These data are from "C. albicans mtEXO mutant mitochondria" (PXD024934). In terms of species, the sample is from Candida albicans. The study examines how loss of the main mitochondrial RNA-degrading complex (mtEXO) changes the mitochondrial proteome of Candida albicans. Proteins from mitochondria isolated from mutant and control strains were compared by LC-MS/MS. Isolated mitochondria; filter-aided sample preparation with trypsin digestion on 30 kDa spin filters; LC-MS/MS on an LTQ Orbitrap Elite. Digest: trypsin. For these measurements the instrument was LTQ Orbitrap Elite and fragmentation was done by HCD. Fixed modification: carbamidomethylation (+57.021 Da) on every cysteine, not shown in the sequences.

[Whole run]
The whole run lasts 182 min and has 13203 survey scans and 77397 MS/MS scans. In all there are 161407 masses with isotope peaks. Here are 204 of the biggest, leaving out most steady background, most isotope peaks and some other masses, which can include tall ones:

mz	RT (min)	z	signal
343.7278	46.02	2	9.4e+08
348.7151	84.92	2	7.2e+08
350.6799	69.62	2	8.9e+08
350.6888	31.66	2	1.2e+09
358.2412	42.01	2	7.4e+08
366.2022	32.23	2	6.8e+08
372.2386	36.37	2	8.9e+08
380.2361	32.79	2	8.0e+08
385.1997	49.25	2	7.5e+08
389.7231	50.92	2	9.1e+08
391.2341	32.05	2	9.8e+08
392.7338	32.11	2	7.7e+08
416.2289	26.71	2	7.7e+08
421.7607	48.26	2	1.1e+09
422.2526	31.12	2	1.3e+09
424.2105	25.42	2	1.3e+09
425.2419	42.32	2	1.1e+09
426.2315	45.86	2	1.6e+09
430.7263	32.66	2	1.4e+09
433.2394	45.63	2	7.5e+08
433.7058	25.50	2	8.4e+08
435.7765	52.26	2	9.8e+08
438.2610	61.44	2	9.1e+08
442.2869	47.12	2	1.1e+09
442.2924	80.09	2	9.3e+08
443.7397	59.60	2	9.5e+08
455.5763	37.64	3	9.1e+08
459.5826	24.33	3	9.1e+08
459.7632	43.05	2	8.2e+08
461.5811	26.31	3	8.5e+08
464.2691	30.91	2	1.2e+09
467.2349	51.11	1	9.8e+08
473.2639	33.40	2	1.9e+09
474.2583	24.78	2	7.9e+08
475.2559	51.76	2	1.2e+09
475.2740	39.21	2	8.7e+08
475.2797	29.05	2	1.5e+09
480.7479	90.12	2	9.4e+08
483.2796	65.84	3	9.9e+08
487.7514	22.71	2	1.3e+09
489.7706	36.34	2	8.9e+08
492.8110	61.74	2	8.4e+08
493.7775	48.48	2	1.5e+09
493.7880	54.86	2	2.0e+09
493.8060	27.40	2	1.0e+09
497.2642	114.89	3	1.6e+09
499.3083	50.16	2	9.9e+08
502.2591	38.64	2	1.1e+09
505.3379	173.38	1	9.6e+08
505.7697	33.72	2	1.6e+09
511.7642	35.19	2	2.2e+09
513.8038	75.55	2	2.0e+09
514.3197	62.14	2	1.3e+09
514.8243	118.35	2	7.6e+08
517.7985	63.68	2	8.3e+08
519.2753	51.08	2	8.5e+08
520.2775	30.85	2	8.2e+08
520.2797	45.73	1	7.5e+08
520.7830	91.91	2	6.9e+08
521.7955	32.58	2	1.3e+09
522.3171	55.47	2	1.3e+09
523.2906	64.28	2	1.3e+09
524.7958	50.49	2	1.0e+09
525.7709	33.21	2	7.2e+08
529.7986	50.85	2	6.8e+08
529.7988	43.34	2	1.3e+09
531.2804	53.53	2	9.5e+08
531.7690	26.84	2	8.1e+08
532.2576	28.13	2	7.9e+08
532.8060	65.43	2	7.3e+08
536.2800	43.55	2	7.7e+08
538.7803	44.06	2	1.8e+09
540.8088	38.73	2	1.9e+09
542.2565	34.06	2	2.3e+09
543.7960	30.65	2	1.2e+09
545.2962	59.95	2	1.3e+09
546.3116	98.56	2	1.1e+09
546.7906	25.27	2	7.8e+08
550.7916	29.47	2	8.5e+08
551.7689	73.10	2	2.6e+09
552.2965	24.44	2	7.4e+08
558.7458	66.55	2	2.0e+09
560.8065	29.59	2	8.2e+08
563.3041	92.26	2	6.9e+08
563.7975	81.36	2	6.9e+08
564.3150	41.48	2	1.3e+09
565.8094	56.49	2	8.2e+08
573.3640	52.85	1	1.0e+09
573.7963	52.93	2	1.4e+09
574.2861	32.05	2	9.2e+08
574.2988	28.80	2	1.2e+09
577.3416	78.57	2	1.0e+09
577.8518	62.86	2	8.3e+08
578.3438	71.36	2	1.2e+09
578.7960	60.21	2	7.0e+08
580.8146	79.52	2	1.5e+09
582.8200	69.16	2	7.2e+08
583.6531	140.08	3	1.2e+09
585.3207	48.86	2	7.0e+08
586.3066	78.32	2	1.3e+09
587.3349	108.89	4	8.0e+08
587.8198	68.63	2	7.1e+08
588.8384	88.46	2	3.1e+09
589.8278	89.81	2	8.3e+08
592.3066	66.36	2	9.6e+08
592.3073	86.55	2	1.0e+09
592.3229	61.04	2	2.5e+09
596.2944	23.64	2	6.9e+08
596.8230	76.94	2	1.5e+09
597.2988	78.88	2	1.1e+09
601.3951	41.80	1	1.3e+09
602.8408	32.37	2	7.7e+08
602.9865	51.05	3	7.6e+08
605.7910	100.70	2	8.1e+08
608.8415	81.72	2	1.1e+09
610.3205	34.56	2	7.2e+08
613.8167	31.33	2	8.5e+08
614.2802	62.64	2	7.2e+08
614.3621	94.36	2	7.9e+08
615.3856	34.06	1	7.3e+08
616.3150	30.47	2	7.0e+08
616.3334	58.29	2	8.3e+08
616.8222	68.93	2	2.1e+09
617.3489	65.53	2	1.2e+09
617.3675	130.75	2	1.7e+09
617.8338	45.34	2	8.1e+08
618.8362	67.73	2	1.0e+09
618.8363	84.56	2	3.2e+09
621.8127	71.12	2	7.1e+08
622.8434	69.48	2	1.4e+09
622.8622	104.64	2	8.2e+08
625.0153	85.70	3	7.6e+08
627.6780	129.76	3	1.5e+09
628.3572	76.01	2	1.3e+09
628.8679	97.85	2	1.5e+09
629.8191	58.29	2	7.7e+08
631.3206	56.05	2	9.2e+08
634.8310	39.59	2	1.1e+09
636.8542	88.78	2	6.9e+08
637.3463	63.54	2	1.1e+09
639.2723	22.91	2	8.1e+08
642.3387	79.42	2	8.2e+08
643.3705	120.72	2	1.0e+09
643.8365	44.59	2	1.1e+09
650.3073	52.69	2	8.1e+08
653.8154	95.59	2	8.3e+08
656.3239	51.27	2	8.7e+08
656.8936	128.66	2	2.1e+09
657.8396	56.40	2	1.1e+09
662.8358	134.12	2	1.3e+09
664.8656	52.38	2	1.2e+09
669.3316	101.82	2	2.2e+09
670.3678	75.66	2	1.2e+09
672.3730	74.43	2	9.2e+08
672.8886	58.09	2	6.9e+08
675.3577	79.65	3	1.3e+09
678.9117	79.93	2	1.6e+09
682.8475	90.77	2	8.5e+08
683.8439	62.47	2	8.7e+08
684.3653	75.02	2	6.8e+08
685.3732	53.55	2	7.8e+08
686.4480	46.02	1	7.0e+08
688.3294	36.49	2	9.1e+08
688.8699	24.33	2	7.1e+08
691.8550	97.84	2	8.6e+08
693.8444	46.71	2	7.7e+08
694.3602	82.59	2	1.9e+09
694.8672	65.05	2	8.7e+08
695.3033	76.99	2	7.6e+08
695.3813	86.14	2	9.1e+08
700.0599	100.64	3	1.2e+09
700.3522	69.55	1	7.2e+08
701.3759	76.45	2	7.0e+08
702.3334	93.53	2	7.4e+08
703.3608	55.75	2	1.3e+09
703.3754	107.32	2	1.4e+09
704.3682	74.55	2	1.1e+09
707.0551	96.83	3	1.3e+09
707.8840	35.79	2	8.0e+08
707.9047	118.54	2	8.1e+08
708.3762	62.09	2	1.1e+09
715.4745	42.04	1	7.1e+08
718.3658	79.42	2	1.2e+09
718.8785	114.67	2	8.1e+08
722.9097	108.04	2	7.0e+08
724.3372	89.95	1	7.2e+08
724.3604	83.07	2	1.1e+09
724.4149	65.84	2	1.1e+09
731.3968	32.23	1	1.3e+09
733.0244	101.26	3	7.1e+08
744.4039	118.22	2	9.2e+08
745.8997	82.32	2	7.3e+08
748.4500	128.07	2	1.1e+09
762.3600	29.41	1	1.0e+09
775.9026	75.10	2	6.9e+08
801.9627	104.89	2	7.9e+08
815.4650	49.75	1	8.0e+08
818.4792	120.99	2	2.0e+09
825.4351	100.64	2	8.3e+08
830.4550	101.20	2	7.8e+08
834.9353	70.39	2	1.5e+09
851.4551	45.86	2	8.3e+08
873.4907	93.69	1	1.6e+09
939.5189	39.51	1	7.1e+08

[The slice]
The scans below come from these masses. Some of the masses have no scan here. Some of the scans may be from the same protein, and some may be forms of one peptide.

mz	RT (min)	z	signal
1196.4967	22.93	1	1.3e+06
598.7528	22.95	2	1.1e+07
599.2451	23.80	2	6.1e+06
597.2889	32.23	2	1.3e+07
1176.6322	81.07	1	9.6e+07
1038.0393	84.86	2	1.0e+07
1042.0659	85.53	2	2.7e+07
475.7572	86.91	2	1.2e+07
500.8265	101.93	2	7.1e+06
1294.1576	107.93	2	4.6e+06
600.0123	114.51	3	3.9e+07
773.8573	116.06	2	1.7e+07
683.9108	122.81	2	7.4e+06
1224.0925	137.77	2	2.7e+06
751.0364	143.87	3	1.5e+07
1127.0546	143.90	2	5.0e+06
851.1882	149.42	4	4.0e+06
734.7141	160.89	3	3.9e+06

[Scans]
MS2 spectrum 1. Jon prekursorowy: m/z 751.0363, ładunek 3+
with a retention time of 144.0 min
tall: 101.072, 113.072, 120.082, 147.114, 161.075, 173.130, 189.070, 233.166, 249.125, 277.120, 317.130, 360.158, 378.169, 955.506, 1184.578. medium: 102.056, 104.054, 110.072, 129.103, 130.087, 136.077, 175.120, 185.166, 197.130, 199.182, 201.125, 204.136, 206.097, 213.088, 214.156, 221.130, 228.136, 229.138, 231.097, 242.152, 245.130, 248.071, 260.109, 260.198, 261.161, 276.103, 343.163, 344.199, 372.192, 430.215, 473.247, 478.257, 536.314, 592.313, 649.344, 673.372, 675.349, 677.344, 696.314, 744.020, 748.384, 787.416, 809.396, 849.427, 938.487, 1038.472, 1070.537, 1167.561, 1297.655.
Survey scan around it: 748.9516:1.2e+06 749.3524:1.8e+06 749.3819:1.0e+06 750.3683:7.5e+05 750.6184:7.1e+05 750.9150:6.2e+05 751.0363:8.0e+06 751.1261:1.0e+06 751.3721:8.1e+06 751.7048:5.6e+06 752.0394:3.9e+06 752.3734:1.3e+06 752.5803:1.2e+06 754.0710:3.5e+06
Match: GMQLFETFINDPANHFEIK (0.99)
What each peak is: 147.114 y1 +K | 260.198 y2 +I | 536.314 y4 +FE | 673.372 y5 +H | 787.416 y6 +N | 955.506 y8 +PA | 478.257 y8^2 | 1070.537 y9 +D | 1184.578 y10 +N | 1297.655 y11 +I | 189.070 b2 +GM | 317.130 b3 +Q | 430.215 b4 +L | 129.103 y1-18 | 130.087 y1-17 | 938.487 y8-17 | 1167.561 y10-17 | 161.075 a2 | 213.088 internal-DP | 214.156 internal-QL-28 | 221.130 internal-TF-28 | 228.136 internal-IN | 231.097 internal-ET | 233.166 internal-LF-28 | 242.152 internal-QL | 249.125 internal-TF | 260.109 internal-MQ | 261.161 internal-LF | 277.120 internal-FE | 343.163 internal-IND | 360.158 internal-FET-18 | 378.169 internal-FET | 696.314 internal-PANHFE | 101.072 Imm-Q | 102.056 Imm-E | 104.054 Imm-M | 110.072 Imm-H | 120.082 Imm-F

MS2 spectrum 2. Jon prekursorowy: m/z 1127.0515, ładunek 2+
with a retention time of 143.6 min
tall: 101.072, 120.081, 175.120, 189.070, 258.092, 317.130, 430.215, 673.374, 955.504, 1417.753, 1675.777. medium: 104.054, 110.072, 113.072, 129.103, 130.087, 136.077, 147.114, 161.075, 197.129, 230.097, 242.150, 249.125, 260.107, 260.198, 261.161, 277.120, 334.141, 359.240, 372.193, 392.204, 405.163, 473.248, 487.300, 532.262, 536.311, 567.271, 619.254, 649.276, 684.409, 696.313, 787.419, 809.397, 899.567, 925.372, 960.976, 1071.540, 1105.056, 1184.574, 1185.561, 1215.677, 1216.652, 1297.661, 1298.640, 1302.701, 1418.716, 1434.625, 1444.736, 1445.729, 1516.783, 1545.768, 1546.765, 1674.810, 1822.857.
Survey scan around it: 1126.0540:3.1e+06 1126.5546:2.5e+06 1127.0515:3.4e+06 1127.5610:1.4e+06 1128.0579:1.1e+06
Match: GMQLFETFINDPANHFEIK isolated at M+2 (0.95) or GMQLFETFIN[Deamidated]DPANHFEIK isolated at M+1 (0.05)
Deamidation and a 13C precursor both add about 1 Da.
What each peak is, assuming the first: 147.114 y1 +K | 260.198 y2 +I | 536.311 y4 +FE | 673.374 y5 +H | 787.419 y6 +N | 955.504 y8 +PA | 1184.574 y10 +ND | 1297.661 y11 +I | 1444.736 y12 +F | 1545.768 y13 +T | 1674.810 y14 +E | 189.070 b2 +GM | 317.130 b3 +Q | 430.215 b4 +L | 129.103 y1-18 | 130.087 y1-17 | 161.075 a2 | 242.150 internal-QL | 249.125 internal-TF | 260.107 internal-MQ | 261.161 internal-LF | 277.120 internal-FE | 567.271 internal-PANHF | 696.313 internal-PANHFE | 101.072 Imm-Q | 104.054 Imm-M | 110.072 Imm-H | 120.081 Imm-F | 1445.729 y12 isotope | 1546.765 y13 isotope

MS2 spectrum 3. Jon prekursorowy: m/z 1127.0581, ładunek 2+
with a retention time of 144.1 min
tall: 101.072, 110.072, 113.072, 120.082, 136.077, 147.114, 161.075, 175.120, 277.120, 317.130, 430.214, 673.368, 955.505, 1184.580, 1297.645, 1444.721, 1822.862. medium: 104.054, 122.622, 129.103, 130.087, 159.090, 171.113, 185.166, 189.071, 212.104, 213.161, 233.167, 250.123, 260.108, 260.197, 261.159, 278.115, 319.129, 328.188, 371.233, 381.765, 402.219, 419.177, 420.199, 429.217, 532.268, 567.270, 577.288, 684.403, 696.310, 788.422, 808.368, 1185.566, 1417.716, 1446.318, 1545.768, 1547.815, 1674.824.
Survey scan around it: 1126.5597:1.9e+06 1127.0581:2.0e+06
Match: GMQLFETFINDPANHFEIK isolated at M+2 (0.99)
What each peak is: 147.114 y1 +K | 260.197 y2 +I | 673.368 y5 +HFE | 955.505 y8 +PAN | 1184.580 y10 +ND | 1297.645 y11 +I | 1444.721 y12 +F | 1545.768 y13 +T | 1674.824 y14 +E | 189.071 b2 +GM | 317.130 b3 +Q | 430.214 b4 +L | 577.288 b5 +F | 129.103 y1-18 | 130.087 y1-17 | 371.233 y3-18 | 161.075 a2 | 402.219 a4 | 233.167 internal-LF-28 | 260.108 internal-MQ | 261.159 internal-LF | 277.120 internal-FE | 420.199 internal-PANH | 567.270 internal-PANHF | 696.310 internal-PANHFE | 101.072 Imm-Q | 104.054 Imm-M | 110.072 Imm-H | 120.082 Imm-F

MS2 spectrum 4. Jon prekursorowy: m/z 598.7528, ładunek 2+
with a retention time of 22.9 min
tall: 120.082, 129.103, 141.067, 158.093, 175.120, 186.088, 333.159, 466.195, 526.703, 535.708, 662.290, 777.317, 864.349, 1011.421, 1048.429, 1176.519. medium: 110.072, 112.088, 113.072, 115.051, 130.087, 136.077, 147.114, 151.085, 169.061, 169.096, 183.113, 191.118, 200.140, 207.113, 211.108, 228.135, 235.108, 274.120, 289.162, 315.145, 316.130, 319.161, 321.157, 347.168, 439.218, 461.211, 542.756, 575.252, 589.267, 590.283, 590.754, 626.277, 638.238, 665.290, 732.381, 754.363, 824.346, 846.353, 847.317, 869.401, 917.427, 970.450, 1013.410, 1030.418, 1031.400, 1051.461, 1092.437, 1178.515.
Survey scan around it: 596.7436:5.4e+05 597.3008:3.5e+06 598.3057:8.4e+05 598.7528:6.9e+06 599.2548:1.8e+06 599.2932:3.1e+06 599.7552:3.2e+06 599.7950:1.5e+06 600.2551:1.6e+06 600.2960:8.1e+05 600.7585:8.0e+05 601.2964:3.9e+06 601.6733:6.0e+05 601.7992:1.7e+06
Match: NAFSDSNNGDR (0.99)
What each peak is: 175.120 y1 +R | 347.168 y3 +GD | 461.211 y4 +N | 575.252 y5 +N | 662.290 y6 +S | 777.317 y7 +D | 864.349 y8 +S | 1011.421 y9 +F | 186.088 b2 +NA | 333.159 b3 +F | 847.317 y8-17 | 169.061 b2-17 | 315.145 b3-18 | 316.130 b3-17 | 158.093 a2 | 207.113 internal-FS-28 | 235.108 internal-FS | 112.088 Imm-R-17 | 120.082 Imm-F

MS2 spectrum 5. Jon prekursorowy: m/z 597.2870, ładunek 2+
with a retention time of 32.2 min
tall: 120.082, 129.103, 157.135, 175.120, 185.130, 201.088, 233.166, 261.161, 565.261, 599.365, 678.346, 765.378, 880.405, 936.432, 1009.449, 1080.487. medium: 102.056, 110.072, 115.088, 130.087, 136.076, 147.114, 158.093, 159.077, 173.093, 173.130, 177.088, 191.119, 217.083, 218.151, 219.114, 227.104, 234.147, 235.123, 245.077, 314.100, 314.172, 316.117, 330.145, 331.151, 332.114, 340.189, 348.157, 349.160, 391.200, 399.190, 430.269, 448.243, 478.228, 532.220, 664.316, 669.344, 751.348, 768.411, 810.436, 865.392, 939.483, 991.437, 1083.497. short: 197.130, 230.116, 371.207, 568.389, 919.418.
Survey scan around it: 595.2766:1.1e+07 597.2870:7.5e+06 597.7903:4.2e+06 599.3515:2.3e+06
Match: LAEDSISSSER (0.99)
What each peak is: 175.120 y1 +R | 391.200 y3 +SE | 478.228 y4 +S | 565.261 y5 +S | 678.346 y6 +I | 765.378 y7 +S | 880.405 y8 +D | 1009.449 y9 +E | 1080.487 y10 +A | 185.130 b2 +LA | 314.172 b3 +E | 158.093 y1-17 | 991.437 y9-18 | 157.135 a2 | 316.117 internal-AED | 102.056 Imm-E

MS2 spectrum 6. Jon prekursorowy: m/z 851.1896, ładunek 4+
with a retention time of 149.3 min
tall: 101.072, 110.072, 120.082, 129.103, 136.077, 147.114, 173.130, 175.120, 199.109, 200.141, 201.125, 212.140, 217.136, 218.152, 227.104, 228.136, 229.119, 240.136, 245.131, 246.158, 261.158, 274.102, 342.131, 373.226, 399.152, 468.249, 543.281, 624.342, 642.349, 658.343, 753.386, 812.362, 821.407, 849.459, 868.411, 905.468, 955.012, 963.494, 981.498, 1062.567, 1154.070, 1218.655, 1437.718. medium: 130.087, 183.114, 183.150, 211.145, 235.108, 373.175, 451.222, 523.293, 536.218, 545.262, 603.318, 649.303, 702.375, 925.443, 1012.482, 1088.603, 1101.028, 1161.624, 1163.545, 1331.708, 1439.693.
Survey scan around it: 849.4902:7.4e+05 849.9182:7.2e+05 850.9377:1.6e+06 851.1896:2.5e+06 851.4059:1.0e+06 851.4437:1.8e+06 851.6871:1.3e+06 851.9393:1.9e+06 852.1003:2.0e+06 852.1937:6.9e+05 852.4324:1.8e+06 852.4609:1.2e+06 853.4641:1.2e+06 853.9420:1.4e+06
Match: LMYHLYPALVELHSLQPEDGILDETTGFAK isolated at M+1 (0.90)
What each peak is: 147.114 y1 +K | 218.152 y2 +A | 183.114 y3^2 +F | 523.293 y5 +TG | 624.342 y6 +T | 753.386 y7 +E | 868.411 y8 +D | 981.498 y9 +L | 245.131 b2 +LM | 545.262 b4 +YH | 658.343 b5 +L | 821.407 b6 +Y | 955.012 b16^2 | 1154.070 b20^2 | 129.103 y1-18 | 130.087 y1-17 | 200.141 y2-18 | 201.125 y2-17 | 963.494 y9-18 | 217.136 a2 | 342.131 internal-PED | 399.152 internal-PEDG | 468.249 internal-LQPE | 101.072 Imm-Q | 110.072 Imm-H | 120.082 Imm-F | 136.077 Imm-Y

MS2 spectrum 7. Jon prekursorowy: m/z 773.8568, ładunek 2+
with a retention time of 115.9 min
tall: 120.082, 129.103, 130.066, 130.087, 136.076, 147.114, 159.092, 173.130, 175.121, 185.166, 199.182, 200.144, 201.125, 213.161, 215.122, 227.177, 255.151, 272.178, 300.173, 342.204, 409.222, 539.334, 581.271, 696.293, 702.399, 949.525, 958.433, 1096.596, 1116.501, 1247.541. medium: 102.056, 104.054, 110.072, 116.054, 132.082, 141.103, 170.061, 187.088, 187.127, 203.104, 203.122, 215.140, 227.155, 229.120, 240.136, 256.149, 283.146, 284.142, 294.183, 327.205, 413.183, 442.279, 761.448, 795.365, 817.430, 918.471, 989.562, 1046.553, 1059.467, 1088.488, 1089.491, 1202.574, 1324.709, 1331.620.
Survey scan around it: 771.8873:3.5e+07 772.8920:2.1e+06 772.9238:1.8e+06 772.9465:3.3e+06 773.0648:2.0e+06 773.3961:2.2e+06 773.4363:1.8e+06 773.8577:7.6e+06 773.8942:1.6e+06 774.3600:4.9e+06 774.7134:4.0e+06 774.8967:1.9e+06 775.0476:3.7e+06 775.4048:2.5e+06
Match: WLMGTYVDGDSFR (0.99)
What each peak is: 175.121 y1 +R | 409.222 y3 +SF | 581.271 y5 +GD | 696.293 y6 +D | 795.365 y7 +V | 958.433 y8 +Y | 1059.467 y9 +T | 1116.501 y10 +G | 1247.541 y11 +M | 300.173 b2 +WL | 272.178 a2 | 104.054 Imm-M | 120.082 Imm-F | 136.076 Imm-Y | 159.092 Imm-W

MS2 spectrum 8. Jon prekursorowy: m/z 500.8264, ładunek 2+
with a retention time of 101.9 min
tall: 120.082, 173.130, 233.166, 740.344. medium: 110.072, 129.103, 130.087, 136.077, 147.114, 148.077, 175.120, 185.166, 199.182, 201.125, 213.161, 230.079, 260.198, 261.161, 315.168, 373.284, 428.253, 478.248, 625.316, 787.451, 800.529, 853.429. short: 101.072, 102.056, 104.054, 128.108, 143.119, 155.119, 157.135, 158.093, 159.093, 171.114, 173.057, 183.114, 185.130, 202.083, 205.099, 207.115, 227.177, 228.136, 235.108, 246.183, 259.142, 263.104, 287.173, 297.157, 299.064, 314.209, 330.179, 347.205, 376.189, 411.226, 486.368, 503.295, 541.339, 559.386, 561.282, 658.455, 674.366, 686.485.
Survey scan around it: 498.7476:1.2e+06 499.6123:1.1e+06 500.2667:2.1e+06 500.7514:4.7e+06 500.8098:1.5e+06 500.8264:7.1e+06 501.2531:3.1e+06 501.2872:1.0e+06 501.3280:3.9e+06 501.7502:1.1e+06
Match: SINSLLILK (0.98)
What each peak is: 147.114 y1 +K | 260.198 y2 +L | 373.284 y3 +I | 486.368 y4 +L | 686.485 y6 +SL | 800.529 y7 +N | 201.125 b2 +SI | 315.168 b3 +N | 129.103 y1-18 | 130.087 y1-17 | 183.114 b2-18 | 297.157 b3-18 | 173.130 a2 | 287.173 a3 | 314.209 internal-SLL | 428.253 internal-INSL
Further peaks fit a co-eluting peptide: FLDFMATR (2+, m/z 500.75): 175.120 y1 | 261.161 b2 | 347.205 y3 | 376.189 b3 | 478.248 y4 | 625.316 y5 | 740.344 y6 | 853.429 y7

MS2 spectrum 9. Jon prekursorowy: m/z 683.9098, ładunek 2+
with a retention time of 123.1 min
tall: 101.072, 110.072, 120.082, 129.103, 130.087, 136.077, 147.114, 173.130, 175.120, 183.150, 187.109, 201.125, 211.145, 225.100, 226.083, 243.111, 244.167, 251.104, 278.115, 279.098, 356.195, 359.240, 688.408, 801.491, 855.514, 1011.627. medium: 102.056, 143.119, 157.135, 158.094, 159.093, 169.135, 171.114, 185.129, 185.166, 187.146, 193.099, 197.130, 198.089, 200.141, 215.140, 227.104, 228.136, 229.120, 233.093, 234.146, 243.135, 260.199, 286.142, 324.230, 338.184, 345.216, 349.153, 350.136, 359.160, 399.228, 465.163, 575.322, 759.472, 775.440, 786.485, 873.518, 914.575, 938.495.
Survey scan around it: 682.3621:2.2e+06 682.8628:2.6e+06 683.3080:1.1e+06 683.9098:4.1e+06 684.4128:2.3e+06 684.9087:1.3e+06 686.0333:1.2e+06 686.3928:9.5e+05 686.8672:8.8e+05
Match: QNLPILITDAIR (0.99)
What each peak is: 175.120 y1 +R | 359.240 y3 +AI | 575.322 y5 +TD | 688.408 y6 +I | 801.491 y7 +L | 914.575 y8 +I | 1011.627 y9 +P | 243.111 b2 +QN | 356.195 b3 +L | 158.094 y1-17 | 225.100 b2-18 | 226.083 b2-17 | 338.184 b3-18 | 101.072 a1 | 324.230 internal-LPI

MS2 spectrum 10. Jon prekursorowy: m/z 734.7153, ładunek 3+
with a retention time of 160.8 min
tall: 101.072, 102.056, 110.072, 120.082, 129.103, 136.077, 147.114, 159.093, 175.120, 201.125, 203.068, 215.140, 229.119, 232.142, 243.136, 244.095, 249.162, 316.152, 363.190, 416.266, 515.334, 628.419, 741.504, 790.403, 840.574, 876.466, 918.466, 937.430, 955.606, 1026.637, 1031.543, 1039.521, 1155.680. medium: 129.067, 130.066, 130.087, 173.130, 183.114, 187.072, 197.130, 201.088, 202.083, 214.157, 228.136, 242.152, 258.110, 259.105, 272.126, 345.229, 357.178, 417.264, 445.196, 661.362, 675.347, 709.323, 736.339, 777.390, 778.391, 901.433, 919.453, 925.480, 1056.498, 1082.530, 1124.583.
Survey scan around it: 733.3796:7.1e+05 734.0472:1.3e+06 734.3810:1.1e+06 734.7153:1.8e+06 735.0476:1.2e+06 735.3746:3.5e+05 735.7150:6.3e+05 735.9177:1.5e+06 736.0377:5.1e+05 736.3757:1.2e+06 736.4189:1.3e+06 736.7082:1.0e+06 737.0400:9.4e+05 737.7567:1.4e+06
Match: DSNPLHIVYLIDITENSMK (0.90)
What each peak is: 147.114 y1 +K | 709.323 y6 | 937.430 y8 +DI | 203.068 b2 +DS | 777.390 b7 | 876.466 b8 +V | 1039.521 b9 +Y | 919.453 b16^2 | 129.103 y1-18 | 130.087 y1-17 | 102.056 Imm-E | 110.072 Imm-H | 136.077 Imm-Y

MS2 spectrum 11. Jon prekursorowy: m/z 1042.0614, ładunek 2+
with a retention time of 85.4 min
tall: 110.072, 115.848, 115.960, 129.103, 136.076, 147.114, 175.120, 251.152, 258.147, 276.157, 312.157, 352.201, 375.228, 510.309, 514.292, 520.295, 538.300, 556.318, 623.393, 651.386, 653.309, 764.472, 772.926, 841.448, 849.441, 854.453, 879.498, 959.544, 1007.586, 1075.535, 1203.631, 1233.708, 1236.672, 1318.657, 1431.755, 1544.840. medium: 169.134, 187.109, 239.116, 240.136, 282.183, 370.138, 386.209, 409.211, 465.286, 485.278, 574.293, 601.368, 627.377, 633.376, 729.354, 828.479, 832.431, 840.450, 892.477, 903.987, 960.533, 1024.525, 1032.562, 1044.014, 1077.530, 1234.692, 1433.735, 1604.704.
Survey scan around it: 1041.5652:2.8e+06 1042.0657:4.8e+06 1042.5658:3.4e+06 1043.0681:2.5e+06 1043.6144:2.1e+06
Match: no reliable match

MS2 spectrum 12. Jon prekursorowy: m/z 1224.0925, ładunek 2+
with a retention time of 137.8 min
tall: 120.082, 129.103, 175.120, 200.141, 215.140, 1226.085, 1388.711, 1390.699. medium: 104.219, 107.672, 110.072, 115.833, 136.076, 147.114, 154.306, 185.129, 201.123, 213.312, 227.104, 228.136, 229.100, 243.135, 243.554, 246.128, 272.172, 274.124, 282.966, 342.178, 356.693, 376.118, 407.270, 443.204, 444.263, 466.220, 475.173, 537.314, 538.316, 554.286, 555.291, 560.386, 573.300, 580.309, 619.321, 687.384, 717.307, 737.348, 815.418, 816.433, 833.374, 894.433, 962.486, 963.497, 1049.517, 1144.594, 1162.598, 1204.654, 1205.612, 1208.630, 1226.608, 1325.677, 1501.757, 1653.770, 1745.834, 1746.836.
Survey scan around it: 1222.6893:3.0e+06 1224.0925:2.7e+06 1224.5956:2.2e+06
Match: NINPMMDELPELSTEISQQTR isolated at M+1 (0.99)
What each peak is: 175.120 y1 +R | 619.321 y5 | 962.486 y8 +TEI | 1049.517 y9 +S | 1162.598 y10 +L | 1388.711 y12 +PE | 1501.757 y13 +L | 1745.834 y15 +DE | 228.136 b2 +NI | 342.178 b3 +N | 1144.594 y10-18 | 573.300 y10-17^2 | 200.141 a2 | 376.118 internal-MDE | 963.497 y8 isotope | 1746.836 y15 isotope

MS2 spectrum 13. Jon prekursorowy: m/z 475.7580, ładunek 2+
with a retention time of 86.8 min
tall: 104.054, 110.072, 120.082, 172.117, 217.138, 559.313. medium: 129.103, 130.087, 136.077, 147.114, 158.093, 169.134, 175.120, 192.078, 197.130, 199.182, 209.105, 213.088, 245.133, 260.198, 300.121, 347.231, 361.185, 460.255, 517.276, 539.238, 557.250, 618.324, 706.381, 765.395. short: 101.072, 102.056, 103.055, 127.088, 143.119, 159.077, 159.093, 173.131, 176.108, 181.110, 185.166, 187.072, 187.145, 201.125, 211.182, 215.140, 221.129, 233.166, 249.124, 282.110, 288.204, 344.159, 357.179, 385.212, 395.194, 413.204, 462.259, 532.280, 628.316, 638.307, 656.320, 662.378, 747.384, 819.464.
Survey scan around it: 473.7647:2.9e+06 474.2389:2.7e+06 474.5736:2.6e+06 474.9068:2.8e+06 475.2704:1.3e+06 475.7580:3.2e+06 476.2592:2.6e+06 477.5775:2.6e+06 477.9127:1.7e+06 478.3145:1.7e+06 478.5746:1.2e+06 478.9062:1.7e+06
Match: MLFPDSLK (0.99)
What each peak is: 147.114 y1 +K | 260.198 y2 +L | 347.231 y3 +S | 462.259 y4 +D | 559.313 y5 +P | 706.381 y6 +F | 819.464 y7 +L | 245.133 b2 +ML | 129.103 y1-18 | 130.087 y1-17 | 217.138 a2 | 173.131 internal-SL-28 | 201.125 internal-SL | 213.088 internal-PD | 282.110 internal-PDS-18 | 300.121 internal-PDS | 413.204 internal-PDSL | 104.054 Imm-M | 120.082 Imm-F

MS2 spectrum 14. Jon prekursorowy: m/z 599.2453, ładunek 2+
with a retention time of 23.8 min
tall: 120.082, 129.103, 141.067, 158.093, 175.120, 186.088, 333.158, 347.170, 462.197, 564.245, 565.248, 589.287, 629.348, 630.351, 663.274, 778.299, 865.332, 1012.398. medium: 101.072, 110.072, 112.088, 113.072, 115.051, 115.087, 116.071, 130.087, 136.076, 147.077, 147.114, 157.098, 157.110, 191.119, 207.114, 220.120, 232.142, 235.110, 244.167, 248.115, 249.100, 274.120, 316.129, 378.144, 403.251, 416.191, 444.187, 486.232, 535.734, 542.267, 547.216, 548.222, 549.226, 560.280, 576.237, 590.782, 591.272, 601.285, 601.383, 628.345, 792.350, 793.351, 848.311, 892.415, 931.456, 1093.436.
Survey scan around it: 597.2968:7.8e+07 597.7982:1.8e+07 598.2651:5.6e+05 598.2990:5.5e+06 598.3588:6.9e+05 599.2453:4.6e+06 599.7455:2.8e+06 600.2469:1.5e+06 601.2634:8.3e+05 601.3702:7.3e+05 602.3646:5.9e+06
Against scan 4, the neutral mass is about 0.99 Da heavier. Recurring here: scan 4's b2, b3, y1 and y3. Shifted by that mass: scan 4's y4 to 462.197, y5 to 576.237, y6 to 663.274, y7 to 778.299, y8 to 865.332.
Match: NAFSDSNN[Deamidated]GDR (0.99)
What each peak is: 175.120 y1 +R | 347.170 y3 +GD | 462.197 y4 +N[Deamidated] | 576.237 y5 +N | 663.274 y6 +S | 778.299 y7 +D | 865.332 y8 +S | 1012.398 y9 +F | 186.088 b2 +NA | 333.158 b3 +F | 157.110 y1-18 | 444.187 y4-18 | 848.311 y8-17 | 316.129 b3-17 | 158.093 a2 | 207.114 internal-FS-28 | 235.110 internal-FS | 112.088 Imm-R-17 | 120.082 Imm-F

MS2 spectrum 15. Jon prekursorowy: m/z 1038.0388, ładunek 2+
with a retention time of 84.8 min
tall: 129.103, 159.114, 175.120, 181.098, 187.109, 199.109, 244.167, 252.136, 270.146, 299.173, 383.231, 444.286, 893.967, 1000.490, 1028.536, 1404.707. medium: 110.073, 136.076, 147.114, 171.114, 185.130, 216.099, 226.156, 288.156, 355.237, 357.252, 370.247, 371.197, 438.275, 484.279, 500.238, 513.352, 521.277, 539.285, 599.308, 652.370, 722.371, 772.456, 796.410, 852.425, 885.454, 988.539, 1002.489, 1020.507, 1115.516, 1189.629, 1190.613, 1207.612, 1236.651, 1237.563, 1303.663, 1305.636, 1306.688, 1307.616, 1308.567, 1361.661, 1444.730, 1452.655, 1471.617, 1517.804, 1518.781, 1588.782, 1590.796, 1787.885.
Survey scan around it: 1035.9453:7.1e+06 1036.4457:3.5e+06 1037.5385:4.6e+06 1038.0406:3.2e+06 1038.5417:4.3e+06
Match: SVTPTALTNSNTDTNISLPK isolated at M+1 (0.99)
What each peak is: 147.114 y1 +K | 244.167 y2 +P | 357.252 y3 +L | 444.286 y4 +S | 772.456 y7 +TNI | 988.539 y9 +TD | 1189.629 y11 +SN | 1303.663 y12 +N | 1404.707 y13 +T | 1517.804 y14 +L | 893.967 y17^2 +PTA | 187.109 b2 +SV | 288.156 b3 +T | 129.103 y1-18 | 226.156 y2-18 | 885.454 y17-17^2 | 270.146 b3-18 | 539.285 b6-18 | 652.370 b7-18 | 159.114 a2 | 1028.536 p-18^2 | 171.114 internal-TP-28 | 181.098 internal-TP-18 | 185.130 internal-AL | 199.109 internal-TP | 216.099 internal-TN | 371.197 internal-TPTA | 383.231 internal-PTAL | 484.279 internal-PTALT

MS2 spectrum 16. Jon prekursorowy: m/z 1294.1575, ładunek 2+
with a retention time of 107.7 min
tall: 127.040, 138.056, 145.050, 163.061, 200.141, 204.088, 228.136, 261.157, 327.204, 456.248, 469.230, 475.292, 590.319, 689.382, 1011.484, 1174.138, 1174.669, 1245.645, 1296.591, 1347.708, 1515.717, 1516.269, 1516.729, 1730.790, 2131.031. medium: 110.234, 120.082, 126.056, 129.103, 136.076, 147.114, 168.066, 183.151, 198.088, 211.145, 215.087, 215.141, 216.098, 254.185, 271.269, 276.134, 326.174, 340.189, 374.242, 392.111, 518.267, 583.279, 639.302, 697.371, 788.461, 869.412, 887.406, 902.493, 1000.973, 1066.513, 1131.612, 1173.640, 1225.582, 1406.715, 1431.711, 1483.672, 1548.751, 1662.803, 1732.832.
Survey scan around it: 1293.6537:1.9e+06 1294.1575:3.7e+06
Match: NIVEPIEENTTTNTQNVVDTIGGK isolated at M+1 (0.98)
What each peak is: 147.114 y1 +K | 261.157 y3 +GG | 374.242 y4 +I | 475.292 y5 +T | 590.319 y6 +D | 689.382 y7 +V | 788.461 y8 +V | 902.493 y9 +N | 1131.612 y11 +TQ | 1245.645 y12 +N | 1662.803 y16 | 2131.031 y20 | 228.136 b2 +NI | 327.204 b3 +V | 456.248 b4 +E | 129.103 y1-18 | 200.141 a2 | 326.174 internal-VEP | 340.189 internal-EPI | 469.230 internal-EPIE | 583.279 internal-PIEEN

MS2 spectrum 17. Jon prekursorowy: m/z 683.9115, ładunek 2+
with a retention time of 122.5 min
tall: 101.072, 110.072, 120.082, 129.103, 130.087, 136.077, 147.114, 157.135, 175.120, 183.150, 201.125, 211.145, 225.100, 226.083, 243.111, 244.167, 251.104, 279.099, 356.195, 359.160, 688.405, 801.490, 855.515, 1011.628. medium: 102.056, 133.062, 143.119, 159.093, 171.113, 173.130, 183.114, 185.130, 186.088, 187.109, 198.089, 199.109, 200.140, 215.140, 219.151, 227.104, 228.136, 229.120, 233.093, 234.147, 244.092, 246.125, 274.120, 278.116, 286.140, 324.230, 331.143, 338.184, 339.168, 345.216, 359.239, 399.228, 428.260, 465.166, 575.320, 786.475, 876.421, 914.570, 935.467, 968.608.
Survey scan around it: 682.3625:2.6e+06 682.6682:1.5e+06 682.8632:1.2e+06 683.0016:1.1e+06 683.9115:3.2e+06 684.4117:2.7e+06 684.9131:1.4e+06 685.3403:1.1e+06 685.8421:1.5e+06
The same precursor as scan 9. Shared peaks include that scan's b3, y1, y3, y5, y6, y7, y8 and y9.
Match: QNLPILITDAIR (0.99)
What each peak is: 175.120 y1 +R | 359.239 y3 +AI | 575.320 y5 +TD | 688.405 y6 +I | 801.490 y7 +L | 914.570 y8 +I | 1011.628 y9 +P | 243.111 b2 +QN | 356.195 b3 +L | 225.100 b2-18 | 226.083 b2-17 | 338.184 b3-18 | 339.168 b3-17 | 101.072 a1 | 324.230 internal-LPI

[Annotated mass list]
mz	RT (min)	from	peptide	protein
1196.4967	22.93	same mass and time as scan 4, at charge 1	NAFSDSNNGDR	TauD/TfdA-like domain-containing protein (A0A1D8PRK5)
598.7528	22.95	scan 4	NAFSDSNNGDR	TauD/TfdA-like domain-containing protein (A0A1D8PRK5)
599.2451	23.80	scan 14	NAFSDSNN[Deamidated]GDR	TauD/TfdA-like domain-containing protein (A0A1D8PRK5)
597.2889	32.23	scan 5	LAEDSISSSER	Carboxymuconolactone decarboxylase-like domain-containing protein (Q5A3K0)
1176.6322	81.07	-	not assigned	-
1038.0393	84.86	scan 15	SVTPTALTNSNTDTNISLPK isolated at M+1	Carboxymuconolactone decarboxylase-like domain-containing protein (Q5A3K0)
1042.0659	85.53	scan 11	not assigned	-
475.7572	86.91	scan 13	MLFPDSLK	SED5-binding protein 3 (A0A1D8PGX7)
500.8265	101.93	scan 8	SINSLLILK	Carboxymuconolactone decarboxylase-like domain-containing protein (Q5A3K0)
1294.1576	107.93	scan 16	NIVEPIEENTTTNTQNVVDTIGGK isolated at M+1	Carboxymuconolactone decarboxylase-like domain-containing protein (Q5A3K0)
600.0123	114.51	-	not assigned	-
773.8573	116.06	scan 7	WLMGTYVDGDSFR	TauD/TfdA-like domain-containing protein (A0A1D8PRK5)
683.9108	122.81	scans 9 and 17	QNLPILITDAIR	SED5-binding protein 3 (A0A1D8PGX7)
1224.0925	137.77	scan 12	NINPMMDELPELSTEISQQTR isolated at M+1	SED5-binding protein 3 (A0A1D8PGX7)
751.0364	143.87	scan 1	GMQLFETFINDPANHFEIK	TauD/TfdA-like domain-containing protein (A0A1D8PRK5)
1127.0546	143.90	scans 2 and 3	GMQLFETFINDPANHFEIK isolated at M+2	TauD/TfdA-like domain-containing protein (A0A1D8PRK5)
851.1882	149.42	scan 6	LMYHLYPALVELHSLQPEDGILDETTGFAK isolated at M+1	SED5-binding protein 3 (A0A1D8PGX7)
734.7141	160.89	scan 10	DSNPLHIVYLIDITENSMK	SED5-binding protein 3 (A0A1D8PGX7)

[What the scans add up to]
- Scans 1, 2, 3, 4, 7 and 14: 3 peptides of TauD/TfdA-like domain-containing protein (CAALFM_C704310CA, A0A1D8PRK5). These scans cover residues 335-353 and 372-395 of its 407 residues.
- Scans 5, 8, 15 and 16: 4 peptides of Carboxymuconolactone decarboxylase-like domain-containing protein (CAALFM_C111950WA, Q5A3K0). These scans cover residues 80-90, 153-181 and 184-207 of its 340 residues.
- Scans 6, 9, 10, 12, 13 and 17: 5 peptides of SED5-binding protein 3 (CAALFM_C203410WA, A0A1D8PGX7). These scans cover residues 342-372, 762-769, 810-839 and 890-910 of its 1011 residues.